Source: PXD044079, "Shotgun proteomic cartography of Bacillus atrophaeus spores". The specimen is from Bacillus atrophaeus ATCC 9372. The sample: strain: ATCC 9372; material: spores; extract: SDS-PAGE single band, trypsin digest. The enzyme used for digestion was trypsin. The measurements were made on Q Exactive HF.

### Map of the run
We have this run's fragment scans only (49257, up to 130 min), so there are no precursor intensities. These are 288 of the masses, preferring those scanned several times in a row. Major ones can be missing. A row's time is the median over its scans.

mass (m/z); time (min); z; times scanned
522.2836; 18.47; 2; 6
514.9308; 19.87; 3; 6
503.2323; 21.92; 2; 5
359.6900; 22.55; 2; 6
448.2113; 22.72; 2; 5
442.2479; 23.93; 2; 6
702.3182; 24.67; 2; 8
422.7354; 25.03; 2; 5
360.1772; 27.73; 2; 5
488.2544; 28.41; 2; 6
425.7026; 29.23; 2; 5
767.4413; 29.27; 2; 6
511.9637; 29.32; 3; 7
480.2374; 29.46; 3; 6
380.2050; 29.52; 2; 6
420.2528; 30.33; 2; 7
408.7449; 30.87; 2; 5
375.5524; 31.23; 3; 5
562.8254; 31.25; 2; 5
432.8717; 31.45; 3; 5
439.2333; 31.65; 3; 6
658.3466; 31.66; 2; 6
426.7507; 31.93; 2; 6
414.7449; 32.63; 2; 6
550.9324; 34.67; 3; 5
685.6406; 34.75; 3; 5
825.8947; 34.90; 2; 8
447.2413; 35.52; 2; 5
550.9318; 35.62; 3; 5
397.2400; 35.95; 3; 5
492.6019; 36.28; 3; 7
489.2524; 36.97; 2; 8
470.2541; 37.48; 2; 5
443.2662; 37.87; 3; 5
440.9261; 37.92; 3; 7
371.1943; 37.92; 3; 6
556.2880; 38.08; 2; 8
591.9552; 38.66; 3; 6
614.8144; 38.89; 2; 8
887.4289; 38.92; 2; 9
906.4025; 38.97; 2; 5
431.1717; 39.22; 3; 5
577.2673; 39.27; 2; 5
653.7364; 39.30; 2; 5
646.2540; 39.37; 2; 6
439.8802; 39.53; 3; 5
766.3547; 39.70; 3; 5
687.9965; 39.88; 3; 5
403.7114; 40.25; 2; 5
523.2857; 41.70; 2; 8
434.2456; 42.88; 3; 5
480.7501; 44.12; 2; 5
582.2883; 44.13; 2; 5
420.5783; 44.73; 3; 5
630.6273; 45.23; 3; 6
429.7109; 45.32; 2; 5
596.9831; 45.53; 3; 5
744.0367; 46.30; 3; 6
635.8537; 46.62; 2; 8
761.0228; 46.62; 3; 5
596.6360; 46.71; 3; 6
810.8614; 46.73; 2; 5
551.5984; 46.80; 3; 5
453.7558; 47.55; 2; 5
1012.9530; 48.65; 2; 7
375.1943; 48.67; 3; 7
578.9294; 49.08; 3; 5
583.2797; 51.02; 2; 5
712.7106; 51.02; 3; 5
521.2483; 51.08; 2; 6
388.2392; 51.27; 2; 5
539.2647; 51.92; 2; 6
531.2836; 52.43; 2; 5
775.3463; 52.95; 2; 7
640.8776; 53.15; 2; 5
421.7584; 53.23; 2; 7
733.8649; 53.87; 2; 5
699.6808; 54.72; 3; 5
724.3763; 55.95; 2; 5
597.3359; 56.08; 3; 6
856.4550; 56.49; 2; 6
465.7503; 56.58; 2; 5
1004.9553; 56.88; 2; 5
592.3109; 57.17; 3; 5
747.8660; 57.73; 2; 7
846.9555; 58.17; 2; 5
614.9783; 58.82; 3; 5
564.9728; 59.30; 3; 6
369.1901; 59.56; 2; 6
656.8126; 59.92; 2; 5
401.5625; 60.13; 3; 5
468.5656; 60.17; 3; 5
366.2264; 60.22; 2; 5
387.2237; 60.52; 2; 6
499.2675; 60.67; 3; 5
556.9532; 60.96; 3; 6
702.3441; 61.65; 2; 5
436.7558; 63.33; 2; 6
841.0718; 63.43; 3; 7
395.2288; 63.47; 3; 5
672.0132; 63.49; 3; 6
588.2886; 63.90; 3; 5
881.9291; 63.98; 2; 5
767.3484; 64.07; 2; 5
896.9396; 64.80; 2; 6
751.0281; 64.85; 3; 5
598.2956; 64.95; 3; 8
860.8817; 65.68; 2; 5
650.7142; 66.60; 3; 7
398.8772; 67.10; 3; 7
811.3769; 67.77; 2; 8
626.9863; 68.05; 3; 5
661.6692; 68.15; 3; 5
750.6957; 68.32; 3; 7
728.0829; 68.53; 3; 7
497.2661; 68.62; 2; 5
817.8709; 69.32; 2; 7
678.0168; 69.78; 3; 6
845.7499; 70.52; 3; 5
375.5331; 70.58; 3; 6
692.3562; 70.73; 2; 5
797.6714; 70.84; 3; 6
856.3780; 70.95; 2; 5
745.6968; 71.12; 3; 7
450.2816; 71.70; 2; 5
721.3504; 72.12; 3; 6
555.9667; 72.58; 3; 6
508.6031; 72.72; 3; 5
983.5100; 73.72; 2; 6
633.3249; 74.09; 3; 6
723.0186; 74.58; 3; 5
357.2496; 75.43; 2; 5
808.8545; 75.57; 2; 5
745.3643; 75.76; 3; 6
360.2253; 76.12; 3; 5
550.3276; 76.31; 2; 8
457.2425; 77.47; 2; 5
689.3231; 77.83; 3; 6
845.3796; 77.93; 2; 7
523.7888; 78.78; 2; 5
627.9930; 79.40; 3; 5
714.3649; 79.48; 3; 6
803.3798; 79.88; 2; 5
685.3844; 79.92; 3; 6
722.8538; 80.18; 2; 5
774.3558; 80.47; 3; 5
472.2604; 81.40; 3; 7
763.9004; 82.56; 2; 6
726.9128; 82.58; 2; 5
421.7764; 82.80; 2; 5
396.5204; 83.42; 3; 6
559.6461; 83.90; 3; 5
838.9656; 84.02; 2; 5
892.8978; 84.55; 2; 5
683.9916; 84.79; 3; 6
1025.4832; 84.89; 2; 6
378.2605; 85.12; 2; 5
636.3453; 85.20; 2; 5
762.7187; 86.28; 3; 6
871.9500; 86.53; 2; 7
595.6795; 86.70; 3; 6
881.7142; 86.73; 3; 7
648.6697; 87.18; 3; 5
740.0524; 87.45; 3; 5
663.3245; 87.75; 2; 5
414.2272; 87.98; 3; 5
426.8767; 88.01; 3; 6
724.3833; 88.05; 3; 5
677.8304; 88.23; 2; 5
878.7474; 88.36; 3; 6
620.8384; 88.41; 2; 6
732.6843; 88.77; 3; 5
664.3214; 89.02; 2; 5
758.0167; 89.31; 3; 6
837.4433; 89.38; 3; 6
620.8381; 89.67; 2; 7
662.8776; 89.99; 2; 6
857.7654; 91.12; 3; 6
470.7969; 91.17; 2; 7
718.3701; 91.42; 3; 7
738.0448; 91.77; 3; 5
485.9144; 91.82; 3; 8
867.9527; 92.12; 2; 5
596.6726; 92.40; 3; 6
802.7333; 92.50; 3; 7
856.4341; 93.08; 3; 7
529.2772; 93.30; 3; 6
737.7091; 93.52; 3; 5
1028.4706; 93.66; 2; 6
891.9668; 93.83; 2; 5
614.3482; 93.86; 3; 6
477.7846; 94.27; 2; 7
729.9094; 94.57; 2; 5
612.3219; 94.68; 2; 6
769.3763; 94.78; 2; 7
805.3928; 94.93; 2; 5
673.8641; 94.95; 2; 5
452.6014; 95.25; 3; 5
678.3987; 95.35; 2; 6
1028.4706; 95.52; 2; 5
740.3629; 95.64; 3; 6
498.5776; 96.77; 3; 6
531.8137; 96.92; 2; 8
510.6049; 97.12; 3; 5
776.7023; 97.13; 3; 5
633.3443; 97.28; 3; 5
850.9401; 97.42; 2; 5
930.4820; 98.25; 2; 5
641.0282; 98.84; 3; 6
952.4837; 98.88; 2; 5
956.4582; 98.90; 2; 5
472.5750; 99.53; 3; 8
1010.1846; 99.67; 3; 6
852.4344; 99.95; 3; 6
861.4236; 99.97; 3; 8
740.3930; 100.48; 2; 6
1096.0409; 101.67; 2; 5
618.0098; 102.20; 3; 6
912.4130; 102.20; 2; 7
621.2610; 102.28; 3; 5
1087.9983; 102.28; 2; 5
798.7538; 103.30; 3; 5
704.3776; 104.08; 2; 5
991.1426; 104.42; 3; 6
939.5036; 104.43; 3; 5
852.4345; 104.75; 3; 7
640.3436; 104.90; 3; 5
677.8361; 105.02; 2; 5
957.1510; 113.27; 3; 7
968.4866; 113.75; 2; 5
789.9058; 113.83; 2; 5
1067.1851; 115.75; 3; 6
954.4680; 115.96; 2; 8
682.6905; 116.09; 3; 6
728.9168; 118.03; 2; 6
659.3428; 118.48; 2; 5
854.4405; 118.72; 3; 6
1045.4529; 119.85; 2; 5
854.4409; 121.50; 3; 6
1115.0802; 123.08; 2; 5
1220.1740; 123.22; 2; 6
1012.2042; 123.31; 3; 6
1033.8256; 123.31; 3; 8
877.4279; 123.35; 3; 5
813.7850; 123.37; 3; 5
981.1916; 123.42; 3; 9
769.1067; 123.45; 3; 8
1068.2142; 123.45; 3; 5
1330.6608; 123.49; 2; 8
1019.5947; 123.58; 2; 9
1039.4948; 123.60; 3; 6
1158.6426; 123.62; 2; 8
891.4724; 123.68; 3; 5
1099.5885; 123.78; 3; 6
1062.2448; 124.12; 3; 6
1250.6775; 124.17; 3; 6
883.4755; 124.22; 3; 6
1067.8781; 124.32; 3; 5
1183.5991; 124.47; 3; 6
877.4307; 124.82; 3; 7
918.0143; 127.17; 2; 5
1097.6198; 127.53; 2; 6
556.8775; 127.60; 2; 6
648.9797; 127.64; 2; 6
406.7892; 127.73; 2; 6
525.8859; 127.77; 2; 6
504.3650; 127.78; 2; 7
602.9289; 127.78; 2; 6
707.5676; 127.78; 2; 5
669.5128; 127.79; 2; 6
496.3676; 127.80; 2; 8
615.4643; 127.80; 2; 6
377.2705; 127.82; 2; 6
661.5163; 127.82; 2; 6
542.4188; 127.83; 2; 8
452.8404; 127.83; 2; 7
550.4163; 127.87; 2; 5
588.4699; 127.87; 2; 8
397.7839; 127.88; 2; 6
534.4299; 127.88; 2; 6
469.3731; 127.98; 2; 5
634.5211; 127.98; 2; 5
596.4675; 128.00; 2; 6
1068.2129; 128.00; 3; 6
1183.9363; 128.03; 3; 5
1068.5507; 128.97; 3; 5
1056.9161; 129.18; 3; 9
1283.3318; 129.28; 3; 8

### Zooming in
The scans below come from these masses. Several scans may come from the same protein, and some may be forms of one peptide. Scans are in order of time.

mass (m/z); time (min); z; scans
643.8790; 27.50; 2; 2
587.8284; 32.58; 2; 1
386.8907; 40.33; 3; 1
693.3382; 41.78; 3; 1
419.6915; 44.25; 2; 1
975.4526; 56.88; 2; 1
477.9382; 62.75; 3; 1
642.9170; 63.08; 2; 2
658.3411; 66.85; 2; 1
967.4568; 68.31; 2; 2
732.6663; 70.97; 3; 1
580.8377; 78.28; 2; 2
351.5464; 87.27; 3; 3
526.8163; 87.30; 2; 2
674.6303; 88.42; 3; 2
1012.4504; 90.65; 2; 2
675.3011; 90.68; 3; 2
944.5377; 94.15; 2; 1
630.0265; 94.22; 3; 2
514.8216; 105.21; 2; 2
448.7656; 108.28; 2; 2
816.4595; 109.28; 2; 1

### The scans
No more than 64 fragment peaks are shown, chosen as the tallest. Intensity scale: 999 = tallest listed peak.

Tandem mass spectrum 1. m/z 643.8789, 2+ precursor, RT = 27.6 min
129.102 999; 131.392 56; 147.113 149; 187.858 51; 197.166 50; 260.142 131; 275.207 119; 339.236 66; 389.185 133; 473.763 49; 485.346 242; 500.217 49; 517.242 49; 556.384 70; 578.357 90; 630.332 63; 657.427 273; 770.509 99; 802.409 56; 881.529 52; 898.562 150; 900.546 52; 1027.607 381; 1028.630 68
Candidate: MKEQITAPIKK
How sure: 99%
From: serine-type D-Ala-D-Ala carboxypeptidase (BATR1942_10020, A0ABM5LYH5)
Matched peaks:
y1-H2O	129.102
y1	147.113
b2	260.142
y2	275.207
int PIK	339.236
b3	389.185
y4	485.346
b4-NH3	500.217
b4	517.242
y5	556.384
y10++	578.357
b5	630.332
y6	657.427
y7	770.509
b7	802.409
y8-NH3	881.529
y8	898.562
y9	1027.607

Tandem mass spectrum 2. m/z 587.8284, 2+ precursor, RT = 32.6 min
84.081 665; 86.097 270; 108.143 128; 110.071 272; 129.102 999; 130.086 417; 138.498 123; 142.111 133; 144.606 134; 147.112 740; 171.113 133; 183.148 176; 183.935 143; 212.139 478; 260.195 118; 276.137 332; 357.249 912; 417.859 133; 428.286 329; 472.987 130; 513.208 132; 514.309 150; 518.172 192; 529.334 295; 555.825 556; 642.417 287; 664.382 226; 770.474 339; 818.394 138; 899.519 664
Candidate: M(+15.99)KEQITAPIK
How sure: 99%
From: serine-type D-Ala-D-Ala carboxypeptidase (BATR1942_10020, A0ABM5LYH5)
Matched peaks:
immonium K-NH3	84.081
immonium L/I	86.097
y1-H2O	129.102
y1-NH3	130.086
y1	147.112
b2-CH4SO	212.139
y2	260.195
b2	276.137
y3	357.249
y4	428.286
y9++	514.309
y5	529.334
prec-CH4SO++	555.825
y6	642.417
y7	770.474
y8	899.519

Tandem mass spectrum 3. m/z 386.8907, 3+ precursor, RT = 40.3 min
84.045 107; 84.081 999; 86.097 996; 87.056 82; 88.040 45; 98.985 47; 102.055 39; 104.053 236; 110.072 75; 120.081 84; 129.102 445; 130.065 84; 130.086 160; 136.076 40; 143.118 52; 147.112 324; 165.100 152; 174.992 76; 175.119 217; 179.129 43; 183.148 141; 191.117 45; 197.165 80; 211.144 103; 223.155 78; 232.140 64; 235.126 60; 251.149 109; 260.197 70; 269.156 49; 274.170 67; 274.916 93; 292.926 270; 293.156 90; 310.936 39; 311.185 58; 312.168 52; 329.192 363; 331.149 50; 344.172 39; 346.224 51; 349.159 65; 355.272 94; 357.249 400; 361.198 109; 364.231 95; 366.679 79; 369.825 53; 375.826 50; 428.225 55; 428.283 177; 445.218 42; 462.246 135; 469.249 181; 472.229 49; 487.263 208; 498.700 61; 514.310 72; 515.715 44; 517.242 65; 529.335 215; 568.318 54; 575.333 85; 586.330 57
Relative to scan 2, the neutral mass is about 15.99 Da lighter. Shared peaks include scan 2's y1, y2, y3, y4, y5 and y9++.
Candidate: MKEQITAPIK
How sure: 99%
From: serine-type D-Ala-D-Ala carboxypeptidase (BATR1942_10020, A0ABM5LYH5)
Matched peaks:
immonium E-H2O	84.045
immonium K-NH3	84.081
immonium L/I	86.097
immonium E	102.055
immonium M	104.053
y1-H2O	129.102
y1-NH3	130.086
y1	147.112
y3++	179.129
y2	260.197
y3	357.249
y4	428.283
y9++	514.310
b4	517.242
y5	529.335
Further peaks fit a co-eluting peptide: NPHIIVGTPGR [z=3] - y1 175.119, y2 232.140, y3 329.192, b3 349.159, b4 462.246, y5 487.263, b5 575.333, y6 586.330

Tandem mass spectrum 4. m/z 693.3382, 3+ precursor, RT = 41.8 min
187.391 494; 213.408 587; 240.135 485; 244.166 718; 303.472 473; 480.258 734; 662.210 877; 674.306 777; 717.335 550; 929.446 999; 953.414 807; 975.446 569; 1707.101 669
Candidate: KDGEVLAESPVTAKDDM(+15.99)EK
How sure: 60%
From: serine-type D-Ala-D-Ala carboxypeptidase (BATR1942_10020, A0ABM5LYH5), if the peptide is right
Matched peaks:
y12-H2O++	674.306
b9	929.446
y8	953.414
y18++	975.446

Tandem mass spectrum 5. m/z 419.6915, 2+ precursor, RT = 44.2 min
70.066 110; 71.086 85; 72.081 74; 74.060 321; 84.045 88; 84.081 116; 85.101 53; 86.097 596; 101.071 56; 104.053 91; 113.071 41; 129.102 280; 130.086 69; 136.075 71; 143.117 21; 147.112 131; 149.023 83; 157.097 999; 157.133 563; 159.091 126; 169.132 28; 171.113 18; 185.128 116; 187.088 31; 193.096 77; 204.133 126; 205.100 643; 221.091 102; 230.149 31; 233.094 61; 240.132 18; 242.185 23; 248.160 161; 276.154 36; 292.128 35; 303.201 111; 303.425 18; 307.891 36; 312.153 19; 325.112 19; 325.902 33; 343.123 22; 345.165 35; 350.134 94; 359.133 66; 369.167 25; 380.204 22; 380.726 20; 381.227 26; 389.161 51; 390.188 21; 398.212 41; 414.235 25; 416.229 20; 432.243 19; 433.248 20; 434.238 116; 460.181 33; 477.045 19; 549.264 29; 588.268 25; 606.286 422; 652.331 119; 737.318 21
Candidate: TMGDWTK
How sure: 99%
From: serine-type D-Ala-D-Ala carboxypeptidase (BATR1942_10020, A0ABM5LYH5)
Matched peaks:
a1	74.060
immonium K-NH3	84.081
immonium M	104.053
y1-H2O	129.102
y1-NH3	130.086
y1	147.112
immonium W	159.091
a2	205.100
y2-H2O	230.149
b2	233.094
y2	248.160
int GDW	359.133
y6++	369.167
y3-H2O	416.229
y3	434.238
int GDWT	460.181
y4	549.264
y5	606.286

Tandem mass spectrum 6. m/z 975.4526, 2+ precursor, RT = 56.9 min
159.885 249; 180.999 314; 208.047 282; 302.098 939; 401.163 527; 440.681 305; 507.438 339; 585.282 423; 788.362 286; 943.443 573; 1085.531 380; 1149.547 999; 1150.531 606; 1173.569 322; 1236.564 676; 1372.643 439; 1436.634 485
Candidate: DGEVLAESPVTAKDDM(+15.99)EK
How sure: 90%
From: serine-type D-Ala-D-Ala carboxypeptidase (BATR1942_10020, A0ABM5LYH5)
Matched peaks:
b3	302.098
b4	401.163
b6	585.282
prec-CH4SO++	943.443
y10-CH4SO	1085.531
y10	1149.547
y11	1236.564
y13-CH4SO	1372.643
y13	1436.634

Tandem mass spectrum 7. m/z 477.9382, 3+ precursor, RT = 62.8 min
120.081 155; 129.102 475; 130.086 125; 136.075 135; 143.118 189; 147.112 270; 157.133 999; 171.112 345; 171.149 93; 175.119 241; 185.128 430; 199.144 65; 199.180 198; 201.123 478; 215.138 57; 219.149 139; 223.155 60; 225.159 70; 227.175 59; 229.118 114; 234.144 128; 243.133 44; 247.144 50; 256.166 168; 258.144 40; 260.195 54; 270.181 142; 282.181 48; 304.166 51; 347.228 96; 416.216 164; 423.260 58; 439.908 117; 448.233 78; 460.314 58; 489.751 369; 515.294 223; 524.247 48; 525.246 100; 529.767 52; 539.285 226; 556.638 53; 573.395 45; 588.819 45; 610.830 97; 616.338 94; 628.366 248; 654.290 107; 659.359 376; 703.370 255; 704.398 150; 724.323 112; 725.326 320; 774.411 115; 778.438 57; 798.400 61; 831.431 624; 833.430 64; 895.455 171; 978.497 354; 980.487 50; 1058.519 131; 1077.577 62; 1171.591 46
Candidate: AIAVVFGASTPKDR
How sure: 99%
From: serine-type D-Ala-D-Ala carboxypeptidase (BATR1942_10020, A0ABM5LYH5)
Matched peaks:
immonium F	120.081
int AV-CO	143.118
a2	157.133
int AV	171.112
int VV-CO	171.149
y1	175.119
b2	185.128
int VV	199.144
int VF-CO	219.149
int VF	247.144
b3	256.166
int AVV	270.181
int VFG	304.166
y8++	416.216
y9++	489.751
y4	515.294
y10++	539.285
y11++	588.819
y5	616.338
y6	703.370
y7	774.411
y8	831.431
y9	978.497
y10	1077.577

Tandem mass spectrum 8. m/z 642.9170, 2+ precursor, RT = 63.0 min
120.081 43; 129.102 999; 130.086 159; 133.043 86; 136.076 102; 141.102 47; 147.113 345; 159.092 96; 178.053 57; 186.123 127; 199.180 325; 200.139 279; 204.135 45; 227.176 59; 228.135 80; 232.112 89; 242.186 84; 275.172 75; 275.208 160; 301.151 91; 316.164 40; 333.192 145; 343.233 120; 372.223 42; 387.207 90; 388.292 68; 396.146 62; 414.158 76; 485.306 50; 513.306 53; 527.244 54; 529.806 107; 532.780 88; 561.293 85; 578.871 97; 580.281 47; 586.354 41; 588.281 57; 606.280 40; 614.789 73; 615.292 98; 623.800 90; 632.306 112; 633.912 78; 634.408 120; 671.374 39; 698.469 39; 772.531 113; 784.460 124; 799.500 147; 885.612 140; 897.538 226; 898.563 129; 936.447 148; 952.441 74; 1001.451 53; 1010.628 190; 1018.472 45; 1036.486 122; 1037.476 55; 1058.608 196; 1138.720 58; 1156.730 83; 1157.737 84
Candidate: KGDVLGTLILKK
How sure: 99%
From: serine-type D-Ala-D-Ala carboxypeptidase (BATR1942_10020, A0ABM5LYH5)
Matched peaks:
y1-H2O	129.102
y1-NH3	130.086
y1	147.113
b2	186.123
y2	275.208
b3	301.151
y3	388.292
a5	485.306
b5	513.306
y11++	578.871
prec-H2O++	633.912
prec-NH3++	634.408
b7	671.374
y7	772.531
b8	784.460
y8	885.612
b9	897.538
b10	1010.628
b11	1138.720
y11	1156.730
y11 iso1	1157.737

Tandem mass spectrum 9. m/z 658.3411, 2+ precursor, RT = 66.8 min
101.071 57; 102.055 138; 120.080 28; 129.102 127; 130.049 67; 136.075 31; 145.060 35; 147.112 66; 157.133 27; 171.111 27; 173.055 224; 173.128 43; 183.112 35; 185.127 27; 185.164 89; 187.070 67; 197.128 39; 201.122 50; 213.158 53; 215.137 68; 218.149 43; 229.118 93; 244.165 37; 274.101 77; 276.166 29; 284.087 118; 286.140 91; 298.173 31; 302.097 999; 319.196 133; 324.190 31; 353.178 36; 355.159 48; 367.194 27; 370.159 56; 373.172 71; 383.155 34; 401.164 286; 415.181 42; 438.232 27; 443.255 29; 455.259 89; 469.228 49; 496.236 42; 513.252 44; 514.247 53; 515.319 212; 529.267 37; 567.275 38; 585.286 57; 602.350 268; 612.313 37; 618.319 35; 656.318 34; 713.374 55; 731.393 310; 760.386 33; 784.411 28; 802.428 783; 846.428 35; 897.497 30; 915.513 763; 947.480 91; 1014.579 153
Against scan 6, the neutral mass is about 634.22 Da lighter. Shared peaks include scan 6's b3, b4 and b6. Moved by the same mass: that scan's y10 to 515.319 (y5 here), y11 to 602.350 (y6 here), y13 to 802.428 (y8 here).
Candidate: DGEVLAESPVTAK
How sure: 99%
From: serine-type D-Ala-D-Ala carboxypeptidase (BATR1942_10020, A0ABM5LYH5)
Matched peaks:
immonium E	102.055
y1-H2O	129.102
a2	145.060
y1	147.112
int LA-CO	157.133
b2	173.055
int LA	185.127
int VL-CO	185.164
int GE	187.070
int PV	197.128
y2-NH3	201.122
int VL	213.158
y2	218.149
int EV	229.118
a3	274.101
b3-H2O	284.087
int GEV	286.140
int PVT	298.173
b3	302.097
y3	319.196
a4	373.172
b4-H2O	383.155
b4	401.164
b5-H2O	496.236
b5	514.247
y5	515.319
b6-H2O	567.275
b6	585.286
y6	602.350
y7-H2O	713.374
y7	731.393
y8-H2O	784.411
y8	802.428
y9-H2O	897.497
y9	915.513
y10	1014.579

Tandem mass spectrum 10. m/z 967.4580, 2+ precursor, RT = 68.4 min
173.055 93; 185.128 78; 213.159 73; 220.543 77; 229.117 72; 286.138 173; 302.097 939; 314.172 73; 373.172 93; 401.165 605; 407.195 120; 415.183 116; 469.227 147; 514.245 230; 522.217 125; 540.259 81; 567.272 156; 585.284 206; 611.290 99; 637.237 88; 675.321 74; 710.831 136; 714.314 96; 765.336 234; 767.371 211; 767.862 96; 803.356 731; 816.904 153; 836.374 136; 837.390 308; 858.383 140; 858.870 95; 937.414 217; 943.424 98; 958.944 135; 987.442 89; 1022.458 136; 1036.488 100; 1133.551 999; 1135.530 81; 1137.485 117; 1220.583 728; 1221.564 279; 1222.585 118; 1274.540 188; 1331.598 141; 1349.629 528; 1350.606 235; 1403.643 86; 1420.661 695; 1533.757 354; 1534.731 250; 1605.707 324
Relative to scan 6, the neutral mass is about 15.99 Da lighter. Shared peaks include that scan's b3, b4 and b6. Shifted by that mass: scan 6's y10 to 1133.551, y11 to 1220.583, y13 to 1420.661.
Candidate: DGEVLAESPVTAKDDMEK
How sure: 99%
From: serine-type D-Ala-D-Ala carboxypeptidase (BATR1942_10020, A0ABM5LYH5)
Matched peaks:
b2	173.055
int LA	185.128
int VL	213.159
int EV	229.117
int GEV	286.138
b3	302.097
int LAE	314.172
a4	373.172
b4	401.165
y3	407.195
b5	514.245
y4	522.217
y10++	567.272
b6	585.284
y12++	675.321
y13++	710.831
y6	765.336
y14++	767.371
y15++	816.904
y7	836.374
y8	937.414
prec-NH3++	958.944
y9	1036.488
y10	1133.551
y11	1220.583
y12-H2O	1331.598
y12	1349.629
y13-NH3	1403.643
y13	1420.661
y14	1533.757
Further peaks fit a co-eluting peptide: TTQPFSHDNAPESYWR [z=2] - y4 611.290, y6 837.390, y8 1022.458, y9 1137.485, y10 1274.540, y13 1605.707

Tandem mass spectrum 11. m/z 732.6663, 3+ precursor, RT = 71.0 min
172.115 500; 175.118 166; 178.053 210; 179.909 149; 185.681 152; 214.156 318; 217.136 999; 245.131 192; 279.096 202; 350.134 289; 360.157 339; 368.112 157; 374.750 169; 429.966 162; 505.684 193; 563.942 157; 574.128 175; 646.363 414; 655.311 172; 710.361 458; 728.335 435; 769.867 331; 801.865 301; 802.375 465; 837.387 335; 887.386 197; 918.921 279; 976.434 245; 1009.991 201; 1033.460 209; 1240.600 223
Candidate: MLDYAFSQYETHPM(+15.99)YKR
How sure: 99%
From: serine-type D-Ala-D-Ala carboxypeptidase (BATR1942_10020, A0ABM5LYH5)
Matched peaks:
y1	175.118
a2	217.136
b2	245.131
int DY	279.096
int DYA	350.134
b3	360.157
y5-CH4SO	646.363
y5	710.361
y11++	728.335
y12-CH4SO++	769.867
y12++	801.865
y13++	837.387
y14++	918.921
y15++	976.434

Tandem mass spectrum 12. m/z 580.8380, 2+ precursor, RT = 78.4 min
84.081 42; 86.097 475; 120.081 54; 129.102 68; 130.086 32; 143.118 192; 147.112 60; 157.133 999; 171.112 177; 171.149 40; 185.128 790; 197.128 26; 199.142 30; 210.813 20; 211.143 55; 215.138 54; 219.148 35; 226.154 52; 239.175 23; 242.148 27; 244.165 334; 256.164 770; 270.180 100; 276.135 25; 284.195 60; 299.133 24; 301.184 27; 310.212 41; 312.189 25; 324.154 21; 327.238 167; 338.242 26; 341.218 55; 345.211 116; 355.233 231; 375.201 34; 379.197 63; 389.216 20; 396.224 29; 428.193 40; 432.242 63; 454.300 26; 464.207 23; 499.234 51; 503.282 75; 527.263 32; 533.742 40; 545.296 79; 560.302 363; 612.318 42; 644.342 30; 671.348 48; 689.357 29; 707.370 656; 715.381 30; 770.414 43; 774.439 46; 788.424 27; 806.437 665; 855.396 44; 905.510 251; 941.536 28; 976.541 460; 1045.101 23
Relative to scan 7, the neutral mass is about 271.13 Da lighter. Shared peaks include that scan's b2 and b3. Moved by the same mass: scan 7's y4 to 244.165 (y2 here), y5 to 345.211 (y3 here), y6 to 432.242 (y4 here), y7 to 503.282 (y5 here), y8 to 560.302 (y6 here).
Candidate: AIAVVFGASTPK
How sure: 99%
From: serine-type D-Ala-D-Ala carboxypeptidase (BATR1942_10020, A0ABM5LYH5)
Matched peaks:
immonium K-NH3	84.081
immonium L/I	86.097
immonium F	120.081
y1-H2O	129.102
y1-NH3	130.086
int AV-CO	143.118
y1	147.112
a2	157.133
int AV	171.112
int VV-CO	171.149
b2	185.128
int VV	199.142
y2-H2O	226.154
y2	244.165
b3	256.164
int AVV	270.180
int FGA	276.135
int IAV	284.195
a4	327.238
y3	345.211
b4	355.233
int VFGA	375.201
y4	432.242
b5	454.300
y5	503.282
y6	560.302
y7-H2O	689.357
y7	707.370
y8-H2O	788.424
y8	806.437
y9	905.510
y10	976.541

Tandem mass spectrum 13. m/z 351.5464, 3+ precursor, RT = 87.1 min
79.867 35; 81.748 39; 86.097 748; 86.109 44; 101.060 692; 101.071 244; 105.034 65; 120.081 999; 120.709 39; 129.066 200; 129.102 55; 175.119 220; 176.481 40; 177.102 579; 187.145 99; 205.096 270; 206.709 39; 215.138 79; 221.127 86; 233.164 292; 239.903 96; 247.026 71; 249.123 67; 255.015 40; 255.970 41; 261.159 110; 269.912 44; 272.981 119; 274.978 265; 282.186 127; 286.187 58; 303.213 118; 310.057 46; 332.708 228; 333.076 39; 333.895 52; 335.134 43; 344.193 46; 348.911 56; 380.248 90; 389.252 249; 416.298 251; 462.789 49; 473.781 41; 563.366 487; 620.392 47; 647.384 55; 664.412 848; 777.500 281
Candidate: AGFLTFLKR
How sure: 99%
From: serine-type D-Ala-D-Ala carboxypeptidase (BATR1942_10020, A0ABM5LYH5)
Matched peaks:
immonium L/I	86.097
a2	101.071
immonium F	120.081
b2	129.066
y1	175.119
int GF-CO	177.102
int LT-CO	187.145
int GF	205.096
int LT	215.138
int TF-CO	221.127
int FL-CO	233.164
int TF	249.123
int FL	261.159
y4++	282.186
y2-NH3	286.187
y2	303.213
y5++	332.708
y6-H2O++	380.248
y6++	389.252
y3	416.298
y7++	462.789
y4	563.366
y5-NH3	647.384
y5	664.412
y6	777.500

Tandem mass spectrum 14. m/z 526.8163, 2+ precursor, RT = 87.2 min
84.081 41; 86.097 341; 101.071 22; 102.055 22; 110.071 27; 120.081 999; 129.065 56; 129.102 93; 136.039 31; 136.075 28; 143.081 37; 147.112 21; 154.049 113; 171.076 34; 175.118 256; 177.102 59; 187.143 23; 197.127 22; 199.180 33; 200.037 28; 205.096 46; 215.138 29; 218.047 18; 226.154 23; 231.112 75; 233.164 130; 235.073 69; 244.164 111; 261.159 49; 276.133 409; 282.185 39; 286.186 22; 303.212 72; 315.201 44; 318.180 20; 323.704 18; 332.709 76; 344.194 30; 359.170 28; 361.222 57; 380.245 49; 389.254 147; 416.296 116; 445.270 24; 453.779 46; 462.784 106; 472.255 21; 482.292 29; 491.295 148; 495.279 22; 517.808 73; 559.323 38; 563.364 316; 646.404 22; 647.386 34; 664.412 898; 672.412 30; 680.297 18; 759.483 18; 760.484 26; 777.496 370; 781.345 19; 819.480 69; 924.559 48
The same neutral mass as scan 13, at another charge and at about the same time. Recurring here: that scan's y3, y4, y4++, y5, y5++, y6, y6++ and y7++.
Candidate: AGFLTFLKR
How sure: 99%
From: serine-type D-Ala-D-Ala carboxypeptidase (BATR1942_10020, A0ABM5LYH5)
Matched peaks:
immonium K-NH3	84.081
immonium L/I	86.097
a2	101.071
immonium F	120.081
b2	129.065
y1	175.118
int GF-CO	177.102
int LT-CO	187.143
int LT-H2O	197.127
int GF	205.096
int LT	215.138
int FL-CO	233.164
int FL	261.159
b3	276.133
y4++	282.185
y2-NH3	286.186
y2	303.212
int GFL	318.180
y5-H2O++	323.704
y5++	332.709
y6-H2O++	380.245
y6++	389.254
y3	416.296
y7-H2O++	453.779
y7++	462.784
b5-H2O	472.255
y8-H2O++	482.292
y8++	491.295
prec-H2O++	517.808
y4	563.364
y5-H2O	646.404
y5-NH3	647.386
y5	664.412
y6-H2O	759.483
y6	777.496
y7	924.559

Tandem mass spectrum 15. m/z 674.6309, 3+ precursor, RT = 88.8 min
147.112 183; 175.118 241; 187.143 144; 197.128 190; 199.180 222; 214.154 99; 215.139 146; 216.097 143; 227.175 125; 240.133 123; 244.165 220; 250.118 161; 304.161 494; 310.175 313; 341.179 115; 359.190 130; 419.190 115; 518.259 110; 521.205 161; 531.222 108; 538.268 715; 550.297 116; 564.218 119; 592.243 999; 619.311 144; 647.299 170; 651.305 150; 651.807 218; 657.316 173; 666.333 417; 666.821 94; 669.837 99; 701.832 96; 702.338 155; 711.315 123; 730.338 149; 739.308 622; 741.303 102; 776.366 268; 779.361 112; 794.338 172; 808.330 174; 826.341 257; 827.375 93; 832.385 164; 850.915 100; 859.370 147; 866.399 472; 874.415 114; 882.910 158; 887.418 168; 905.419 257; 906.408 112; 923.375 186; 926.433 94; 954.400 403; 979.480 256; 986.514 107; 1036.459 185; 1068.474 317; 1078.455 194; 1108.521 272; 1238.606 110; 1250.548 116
Candidate: M(+15.99)LD(-18.01)YAFSQYETHPMYK
How sure: 85%
From: serine-type D-Ala-D-Ala carboxypeptidase (BATR1942_10020, A0ABM5LYH5)
Matched peaks:
y1	147.112
b2-CH4SO	197.128
y2	310.175
b4	521.205
int YETH	531.222
y4	538.268
b5	592.243
a6	711.315
b6	739.308
y6	776.366
b7-H2O	808.330
b7	826.341
y7	905.419
b8	954.400
y8	1068.474

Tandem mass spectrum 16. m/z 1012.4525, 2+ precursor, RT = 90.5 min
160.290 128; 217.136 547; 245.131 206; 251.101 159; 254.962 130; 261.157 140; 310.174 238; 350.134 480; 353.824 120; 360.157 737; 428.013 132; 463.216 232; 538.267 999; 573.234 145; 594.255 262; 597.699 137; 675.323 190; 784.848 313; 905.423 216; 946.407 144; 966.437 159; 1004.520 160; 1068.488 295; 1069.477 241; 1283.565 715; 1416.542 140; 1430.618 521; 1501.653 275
Against scan 15, this peptide measures about 2.02 Da heavier. Recurring here: that scan's y2, y4, y7 and y8. Moved by the same mass: that scan's b5 to 594.255.
Candidate: MLDYAFSQYETHPMYK
How sure: 99%
From: serine-type D-Ala-D-Ala carboxypeptidase (BATR1942_10020, A0ABM5LYH5)
Matched peaks:
a2	217.136
b2	245.131
y2	310.174
int DYA	350.134
b3	360.157
int LDYA	463.216
y4	538.267
b5	594.255
y5	675.323
y7	905.423
y8	1068.488
y10	1283.565
y11	1430.618
y12	1501.653

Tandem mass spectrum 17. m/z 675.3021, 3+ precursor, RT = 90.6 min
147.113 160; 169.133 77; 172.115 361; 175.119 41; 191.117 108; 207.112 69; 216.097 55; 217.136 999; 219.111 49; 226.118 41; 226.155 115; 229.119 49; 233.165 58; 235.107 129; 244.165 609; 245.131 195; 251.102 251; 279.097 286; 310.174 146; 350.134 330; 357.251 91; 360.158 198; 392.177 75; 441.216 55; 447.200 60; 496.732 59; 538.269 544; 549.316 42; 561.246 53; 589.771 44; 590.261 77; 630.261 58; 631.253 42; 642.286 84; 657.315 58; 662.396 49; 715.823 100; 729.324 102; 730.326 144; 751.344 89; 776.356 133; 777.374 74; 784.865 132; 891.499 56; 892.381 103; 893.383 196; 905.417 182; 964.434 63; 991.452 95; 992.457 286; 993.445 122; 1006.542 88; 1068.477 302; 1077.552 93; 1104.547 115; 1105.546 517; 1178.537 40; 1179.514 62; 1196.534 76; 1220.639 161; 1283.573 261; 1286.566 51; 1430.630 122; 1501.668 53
Same neutral mass as scan 16, at another charge and at about the same time. The peaks in common include scan 16's b3, y2, y4, y7, y8, y10, y11 and y12.
Candidate: MLDYAFSQYETHPMYK
How sure: 99%
From: serine-type D-Ala-D-Ala carboxypeptidase (BATR1942_10020, A0ABM5LYH5)
Matched peaks:
y1	147.113
a2	217.136
b2	245.131
y2	310.174
int DYA	350.134
b3	360.158
y3	441.216
y4	538.269
y9-H2O++	589.771
y9-NH3++	590.261
y10++	642.286
y11++	715.823
y12++	751.344
y7	905.417
y8	1068.477
y9-H2O	1178.537
y9-NH3	1179.514
y9	1196.534
y10	1283.573
y11	1430.630
y12	1501.668

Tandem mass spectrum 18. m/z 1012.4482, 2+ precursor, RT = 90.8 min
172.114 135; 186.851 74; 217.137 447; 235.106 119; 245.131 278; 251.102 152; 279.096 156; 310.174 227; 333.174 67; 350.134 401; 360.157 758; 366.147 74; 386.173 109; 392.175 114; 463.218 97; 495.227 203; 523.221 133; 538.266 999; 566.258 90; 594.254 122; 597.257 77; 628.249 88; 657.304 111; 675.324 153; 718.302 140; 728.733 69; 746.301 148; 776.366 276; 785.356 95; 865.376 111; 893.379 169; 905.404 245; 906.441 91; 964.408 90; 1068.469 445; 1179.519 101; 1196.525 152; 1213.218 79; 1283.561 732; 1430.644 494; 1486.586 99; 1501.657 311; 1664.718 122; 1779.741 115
Same neutral mass as scan 17, in a different charge state and at about the same time. Recurring here: that scan's y2, y4, y7, y8, y9, y10, y11 and y12.
Candidate: MLDYAFSQYETHPMYK
How sure: 99%
From: serine-type D-Ala-D-Ala carboxypeptidase (BATR1942_10020, A0ABM5LYH5)
Matched peaks:
a2	217.137
int YA	235.106
b2	245.131
int DY-CO	251.102
int DY	279.096
y2	310.174
int DYA	350.134
b3	360.157
int LDY	392.175
int LDYA	463.218
b4	523.221
y4	538.266
a5	566.258
b5	594.254
y5	675.324
y6	776.366
y7	905.404
y8	1068.469
y9-NH3	1179.519
y9	1196.525
y10	1283.561
y11	1430.644
y12	1501.657
y13	1664.718
y14	1779.741

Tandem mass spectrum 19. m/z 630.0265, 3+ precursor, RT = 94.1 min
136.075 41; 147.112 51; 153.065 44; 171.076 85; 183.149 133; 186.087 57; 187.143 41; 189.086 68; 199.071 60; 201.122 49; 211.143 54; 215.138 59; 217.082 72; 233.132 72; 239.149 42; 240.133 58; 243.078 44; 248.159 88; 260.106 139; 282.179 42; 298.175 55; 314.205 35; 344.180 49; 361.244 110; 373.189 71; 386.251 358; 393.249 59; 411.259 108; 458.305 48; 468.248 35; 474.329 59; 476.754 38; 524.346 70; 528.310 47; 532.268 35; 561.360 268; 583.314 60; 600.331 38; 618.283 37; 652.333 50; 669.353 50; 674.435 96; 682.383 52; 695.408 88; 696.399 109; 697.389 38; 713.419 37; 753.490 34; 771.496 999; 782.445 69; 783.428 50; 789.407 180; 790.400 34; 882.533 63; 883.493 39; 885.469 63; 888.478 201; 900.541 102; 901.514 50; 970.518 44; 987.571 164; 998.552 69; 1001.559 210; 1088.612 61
Candidate: QKTIELSTSEPISLLTK
How sure: 99%
From: serine-type D-Ala-D-Ala carboxypeptidase (BATR1942_10020, A0ABM5LYH5)
Matched peaks:
y1	147.112
int ST-H2O	171.076
int PI-CO	183.149
int TI-CO	187.143
int ST	189.086
int SE-H2O	199.071
int LS	201.122
int PI	211.143
int TI	215.138
int SE	217.082
b2-H2O	239.149
b2-NH3	240.133
y2	248.159
int PIS	298.175
int ISL	314.205
int TIE	344.180
y3	361.244
y7++	386.251
int PISL	411.259
y4	474.329
int PISLL	524.346
y5	561.360
b5-NH3	583.314
b5	600.331
y6	674.435
b6-H2O	695.408
b6-NH3	696.399
b6	713.419
y7-H2O	753.490
y7	771.496
b7-H2O	782.445
b7-NH3	783.428
y8-H2O	882.533
b8-H2O	883.493
y8	900.541
b9-H2O	970.518
y9	987.571
y10	1088.612
Further peaks fit a co-eluting peptide: VC(+57.02)LVDTDIGLR [z=2] - b2 260.106, b3 373.189, y4 458.305, y7 789.407, y8 888.478, y9 1001.559

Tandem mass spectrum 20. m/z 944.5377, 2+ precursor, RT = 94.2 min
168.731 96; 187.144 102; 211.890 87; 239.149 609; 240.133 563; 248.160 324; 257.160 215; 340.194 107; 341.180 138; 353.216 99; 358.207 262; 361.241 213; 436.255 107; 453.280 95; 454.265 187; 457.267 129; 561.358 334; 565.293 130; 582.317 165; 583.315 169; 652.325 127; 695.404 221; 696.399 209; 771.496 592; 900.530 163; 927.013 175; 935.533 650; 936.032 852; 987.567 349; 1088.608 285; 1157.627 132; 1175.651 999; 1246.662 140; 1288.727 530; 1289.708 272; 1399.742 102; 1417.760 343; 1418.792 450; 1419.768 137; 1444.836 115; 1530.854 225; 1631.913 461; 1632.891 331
The same neutral mass as scan 19, at another charge and at about the same time. The peaks in common include scan 19's y2, y3, y5, y7, y8, y9 and y10.
Candidate: QKTIELSTSEPISLLTK
How sure: 99%
From: serine-type D-Ala-D-Ala carboxypeptidase (BATR1942_10020, A0ABM5LYH5)
Matched peaks:
b2-H2O	239.149
b2-NH3	240.133
y2	248.160
b2	257.160
b3-H2O	340.194
b3-NH3	341.180
b3	358.207
y3	361.241
b4-H2O	453.280
b4-NH3	454.265
y5	561.358
b5-H2O	582.317
b5-NH3	583.315
b6-H2O	695.404
b6-NH3	696.399
y7	771.496
y8	900.530
prec-H2O++	935.533
prec-NH3++	936.032
y9	987.567
y10	1088.608
y11-H2O	1157.627
y11	1175.651
y12	1288.727
y13-H2O	1399.742
y13	1417.760
y14	1530.854
y15	1631.913

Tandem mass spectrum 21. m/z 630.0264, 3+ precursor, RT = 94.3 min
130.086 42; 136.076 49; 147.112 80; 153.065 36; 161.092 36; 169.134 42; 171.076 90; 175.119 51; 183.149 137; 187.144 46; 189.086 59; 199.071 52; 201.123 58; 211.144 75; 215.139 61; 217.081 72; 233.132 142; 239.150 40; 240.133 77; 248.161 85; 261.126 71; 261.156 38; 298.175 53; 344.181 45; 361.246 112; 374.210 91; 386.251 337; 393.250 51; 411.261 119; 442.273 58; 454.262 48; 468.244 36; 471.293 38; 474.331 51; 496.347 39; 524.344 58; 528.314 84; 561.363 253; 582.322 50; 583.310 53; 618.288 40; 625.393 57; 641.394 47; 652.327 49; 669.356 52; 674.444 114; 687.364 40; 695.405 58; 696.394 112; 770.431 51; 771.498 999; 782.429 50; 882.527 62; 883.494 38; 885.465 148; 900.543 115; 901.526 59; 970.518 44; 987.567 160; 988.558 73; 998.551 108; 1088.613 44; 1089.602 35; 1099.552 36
The same precursor as scan 19 and at about the same time. Shared peaks include that scan's y4, y5, y6, y7, y7++, y8, y9 and y10.
Candidate: QKTIELSTSEPISLLTK
How sure: 99%
From: serine-type D-Ala-D-Ala carboxypeptidase (BATR1942_10020, A0ABM5LYH5)
Matched peaks:
y1-NH3	130.086
y1	147.112
int ST-CO	161.092
int ST-H2O	171.076
int PI-CO	183.149
int TI-CO	187.144
int ST	189.086
int SE-H2O	199.071
int LS	201.123
int PI	211.144
int TI	215.139
int SE	217.081
b2-H2O	239.150
b2-NH3	240.133
y2	248.161
int PIS	298.175
int TIE	344.181
y3	361.246
y7++	386.251
int PISL	411.261
b4-NH3	454.262
b4	471.293
y4	474.331
int PISLL	524.344
y5	561.363
b5-H2O	582.322
b5-NH3	583.310
int PISLLT	625.393
y6	674.444
b6-H2O	695.405
b6-NH3	696.394
y7	771.498
b7-H2O	782.429
y8-H2O	882.527
b8-H2O	883.494
y8	900.543
b9-H2O	970.518
y9	987.567
y10	1088.613
b10-H2O	1099.552

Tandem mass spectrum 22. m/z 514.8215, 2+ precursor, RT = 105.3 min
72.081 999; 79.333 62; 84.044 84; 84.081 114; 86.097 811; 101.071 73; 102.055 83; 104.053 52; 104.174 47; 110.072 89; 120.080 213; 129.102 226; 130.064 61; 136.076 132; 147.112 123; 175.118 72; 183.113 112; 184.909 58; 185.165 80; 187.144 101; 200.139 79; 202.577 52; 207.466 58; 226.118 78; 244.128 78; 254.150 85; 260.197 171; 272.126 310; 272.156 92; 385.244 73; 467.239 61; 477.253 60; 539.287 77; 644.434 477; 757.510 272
Candidate: GDVLGTLILK
How sure: 90%
From: serine-type D-Ala-D-Ala carboxypeptidase (BATR1942_10020, A0ABM5LYH5)
Matched peaks:
immonium V	72.081
immonium K-NH3	84.081
immonium L/I	86.097
y1-H2O	129.102
y1	147.112
a3	244.128
y2	260.197
b3	272.126
int LGTL	385.244
y6	644.434
y7	757.510

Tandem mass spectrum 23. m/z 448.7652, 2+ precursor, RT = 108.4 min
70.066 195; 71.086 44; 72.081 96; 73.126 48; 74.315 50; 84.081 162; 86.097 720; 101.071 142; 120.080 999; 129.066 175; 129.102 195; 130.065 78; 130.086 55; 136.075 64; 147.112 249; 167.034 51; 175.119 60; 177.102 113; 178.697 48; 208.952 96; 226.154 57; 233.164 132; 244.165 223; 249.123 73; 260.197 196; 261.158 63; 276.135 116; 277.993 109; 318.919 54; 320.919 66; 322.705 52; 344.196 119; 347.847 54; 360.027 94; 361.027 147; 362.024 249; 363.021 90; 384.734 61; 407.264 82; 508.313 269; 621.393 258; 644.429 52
Against scan 13, the neutral mass is about 156.10 Da lighter. Shared peaks include scan 13's b2. Moved by the same mass: that scan's y2 to 147.112 (y1 here), y3 to 260.197 (y2 here), y4 to 407.264 (y3 here), y5 to 508.313 (y4 here), y6 to 621.393 (y5 here).
Candidate: AGFLTFLK
How sure: 99%
From: serine-type D-Ala-D-Ala carboxypeptidase (BATR1942_10020, A0ABM5LYH5)
Matched peaks:
immonium K-NH3	84.081
immonium L/I	86.097
a2	101.071
immonium F	120.080
b2	129.066
y1-H2O	129.102
y1-NH3	130.086
y1	147.112
int FL-CO	233.164
int TF	249.123
y2	260.197
int FL	261.158
b3	276.135
y6++	384.734
y3	407.264
y4	508.313
y5	621.393

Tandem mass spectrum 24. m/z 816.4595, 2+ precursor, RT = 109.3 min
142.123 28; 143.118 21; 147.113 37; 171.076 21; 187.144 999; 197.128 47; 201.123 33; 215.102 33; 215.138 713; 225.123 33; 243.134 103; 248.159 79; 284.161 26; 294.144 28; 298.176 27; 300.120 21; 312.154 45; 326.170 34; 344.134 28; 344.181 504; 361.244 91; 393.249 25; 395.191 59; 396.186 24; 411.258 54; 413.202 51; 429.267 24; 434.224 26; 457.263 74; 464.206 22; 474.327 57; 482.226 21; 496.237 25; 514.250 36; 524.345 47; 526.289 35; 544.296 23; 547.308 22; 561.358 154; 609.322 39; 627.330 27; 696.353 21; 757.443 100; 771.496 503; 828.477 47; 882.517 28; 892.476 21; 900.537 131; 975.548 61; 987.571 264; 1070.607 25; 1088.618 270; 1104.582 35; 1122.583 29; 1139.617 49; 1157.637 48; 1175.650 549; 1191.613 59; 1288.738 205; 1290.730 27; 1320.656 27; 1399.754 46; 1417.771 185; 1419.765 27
Relative to scan 21, the neutral mass is about 256.15 Da lighter. The peaks in common include scan 21's y2, y3, y4, y5, y7, y8, y9 and y10. Shifted by that mass: scan 21's b4 to 215.138 (b2 here).
Candidate: TIELSTSEPISLLTK
How sure: 99%
From: serine-type D-Ala-D-Ala carboxypeptidase (BATR1942_10020, A0ABM5LYH5)
Matched peaks:
y1	147.113
a2	187.144
b2-H2O	197.128
int LS	201.123
b2	215.138
int IE-H2O	225.123
int IE	243.134
y2	248.159
int PIS	298.176
b3-H2O	326.170
b3	344.181
y3	361.244
int PISL	411.258
a4	429.267
b4	457.263
y4	474.327
int PISLL	524.345
b5-H2O	526.289
b5	544.296
y5	561.358
b6-H2O	627.330
y7	771.496
y8	900.537
y9	987.571
y10-H2O	1070.607
y10	1088.618
y11-H2O	1157.637
y11	1175.650
y12	1288.738
y13-H2O	1399.754
y13	1417.771
Further peaks fit a co-eluting peptide: VDVESEFAPIIGTEK [z=2] - b2 215.102, y4 434.224, y5 547.308, y7 757.443, y8 828.477, y9 975.548, y12 1320.656

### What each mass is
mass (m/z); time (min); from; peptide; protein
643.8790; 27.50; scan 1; MKEQITAPIKK; serine-type D-Ala-D-Ala carboxypeptidase (A0ABM5LYH5)
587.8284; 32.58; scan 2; M(+15.99)KEQITAPIK; serine-type D-Ala-D-Ala carboxypeptidase (A0ABM5LYH5)
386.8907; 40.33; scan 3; MKEQITAPIK; serine-type D-Ala-D-Ala carboxypeptidase (A0ABM5LYH5)
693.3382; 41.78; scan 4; KDGEVLAESPVTAKDDM(+15.99)EK (uncertain); serine-type D-Ala-D-Ala carboxypeptidase (A0ABM5LYH5), if the peptide is right
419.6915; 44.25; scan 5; TMGDWTK; serine-type D-Ala-D-Ala carboxypeptidase (A0ABM5LYH5)
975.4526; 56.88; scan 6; DGEVLAESPVTAKDDM(+15.99)EK; serine-type D-Ala-D-Ala carboxypeptidase (A0ABM5LYH5)
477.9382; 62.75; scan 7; AIAVVFGASTPKDR; serine-type D-Ala-D-Ala carboxypeptidase (A0ABM5LYH5)
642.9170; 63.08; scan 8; KGDVLGTLILKK; serine-type D-Ala-D-Ala carboxypeptidase (A0ABM5LYH5)
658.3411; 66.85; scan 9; DGEVLAESPVTAK; serine-type D-Ala-D-Ala carboxypeptidase (A0ABM5LYH5)
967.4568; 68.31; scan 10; DGEVLAESPVTAKDDMEK; serine-type D-Ala-D-Ala carboxypeptidase (A0ABM5LYH5)
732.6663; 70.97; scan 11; MLDYAFSQYETHPM(+15.99)YKR; serine-type D-Ala-D-Ala carboxypeptidase (A0ABM5LYH5)
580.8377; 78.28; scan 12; AIAVVFGASTPK; serine-type D-Ala-D-Ala carboxypeptidase (A0ABM5LYH5)
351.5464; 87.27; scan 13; AGFLTFLKR; serine-type D-Ala-D-Ala carboxypeptidase (A0ABM5LYH5)
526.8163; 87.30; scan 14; AGFLTFLKR; serine-type D-Ala-D-Ala carboxypeptidase (A0ABM5LYH5)
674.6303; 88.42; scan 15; M(+15.99)LD(-18.01)YAFSQYETHPMYK; serine-type D-Ala-D-Ala carboxypeptidase (A0ABM5LYH5)
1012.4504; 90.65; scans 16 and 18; MLDYAFSQYETHPMYK; serine-type D-Ala-D-Ala carboxypeptidase (A0ABM5LYH5)
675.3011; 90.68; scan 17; MLDYAFSQYETHPMYK; serine-type D-Ala-D-Ala carboxypeptidase (A0ABM5LYH5)
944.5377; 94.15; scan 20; QKTIELSTSEPISLLTK; serine-type D-Ala-D-Ala carboxypeptidase (A0ABM5LYH5)
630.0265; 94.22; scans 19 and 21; QKTIELSTSEPISLLTK; serine-type D-Ala-D-Ala carboxypeptidase (A0ABM5LYH5)
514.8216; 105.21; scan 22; GDVLGTLILK; serine-type D-Ala-D-Ala carboxypeptidase (A0ABM5LYH5)
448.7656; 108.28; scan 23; AGFLTFLK; serine-type D-Ala-D-Ala carboxypeptidase (A0ABM5LYH5)
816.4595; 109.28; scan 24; TIELSTSEPISLLTK; serine-type D-Ala-D-Ala carboxypeptidase (A0ABM5LYH5)

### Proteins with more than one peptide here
- Scans 1, 2, 3, 5, 6, 7, 8, 9, 10, 11, 12, 13, 14, 15, 16, 17, 18, 19, 20, 21, 22, 23 and 24: 15 peptides of serine-type D-Ala-D-Ala carboxypeptidase (BATR1942_10020, A0ABM5LYH5). These scans cover residues 252-265, 272-288, 302-318 and 332-387 of its 389 residues. Scan 4 may belong here too.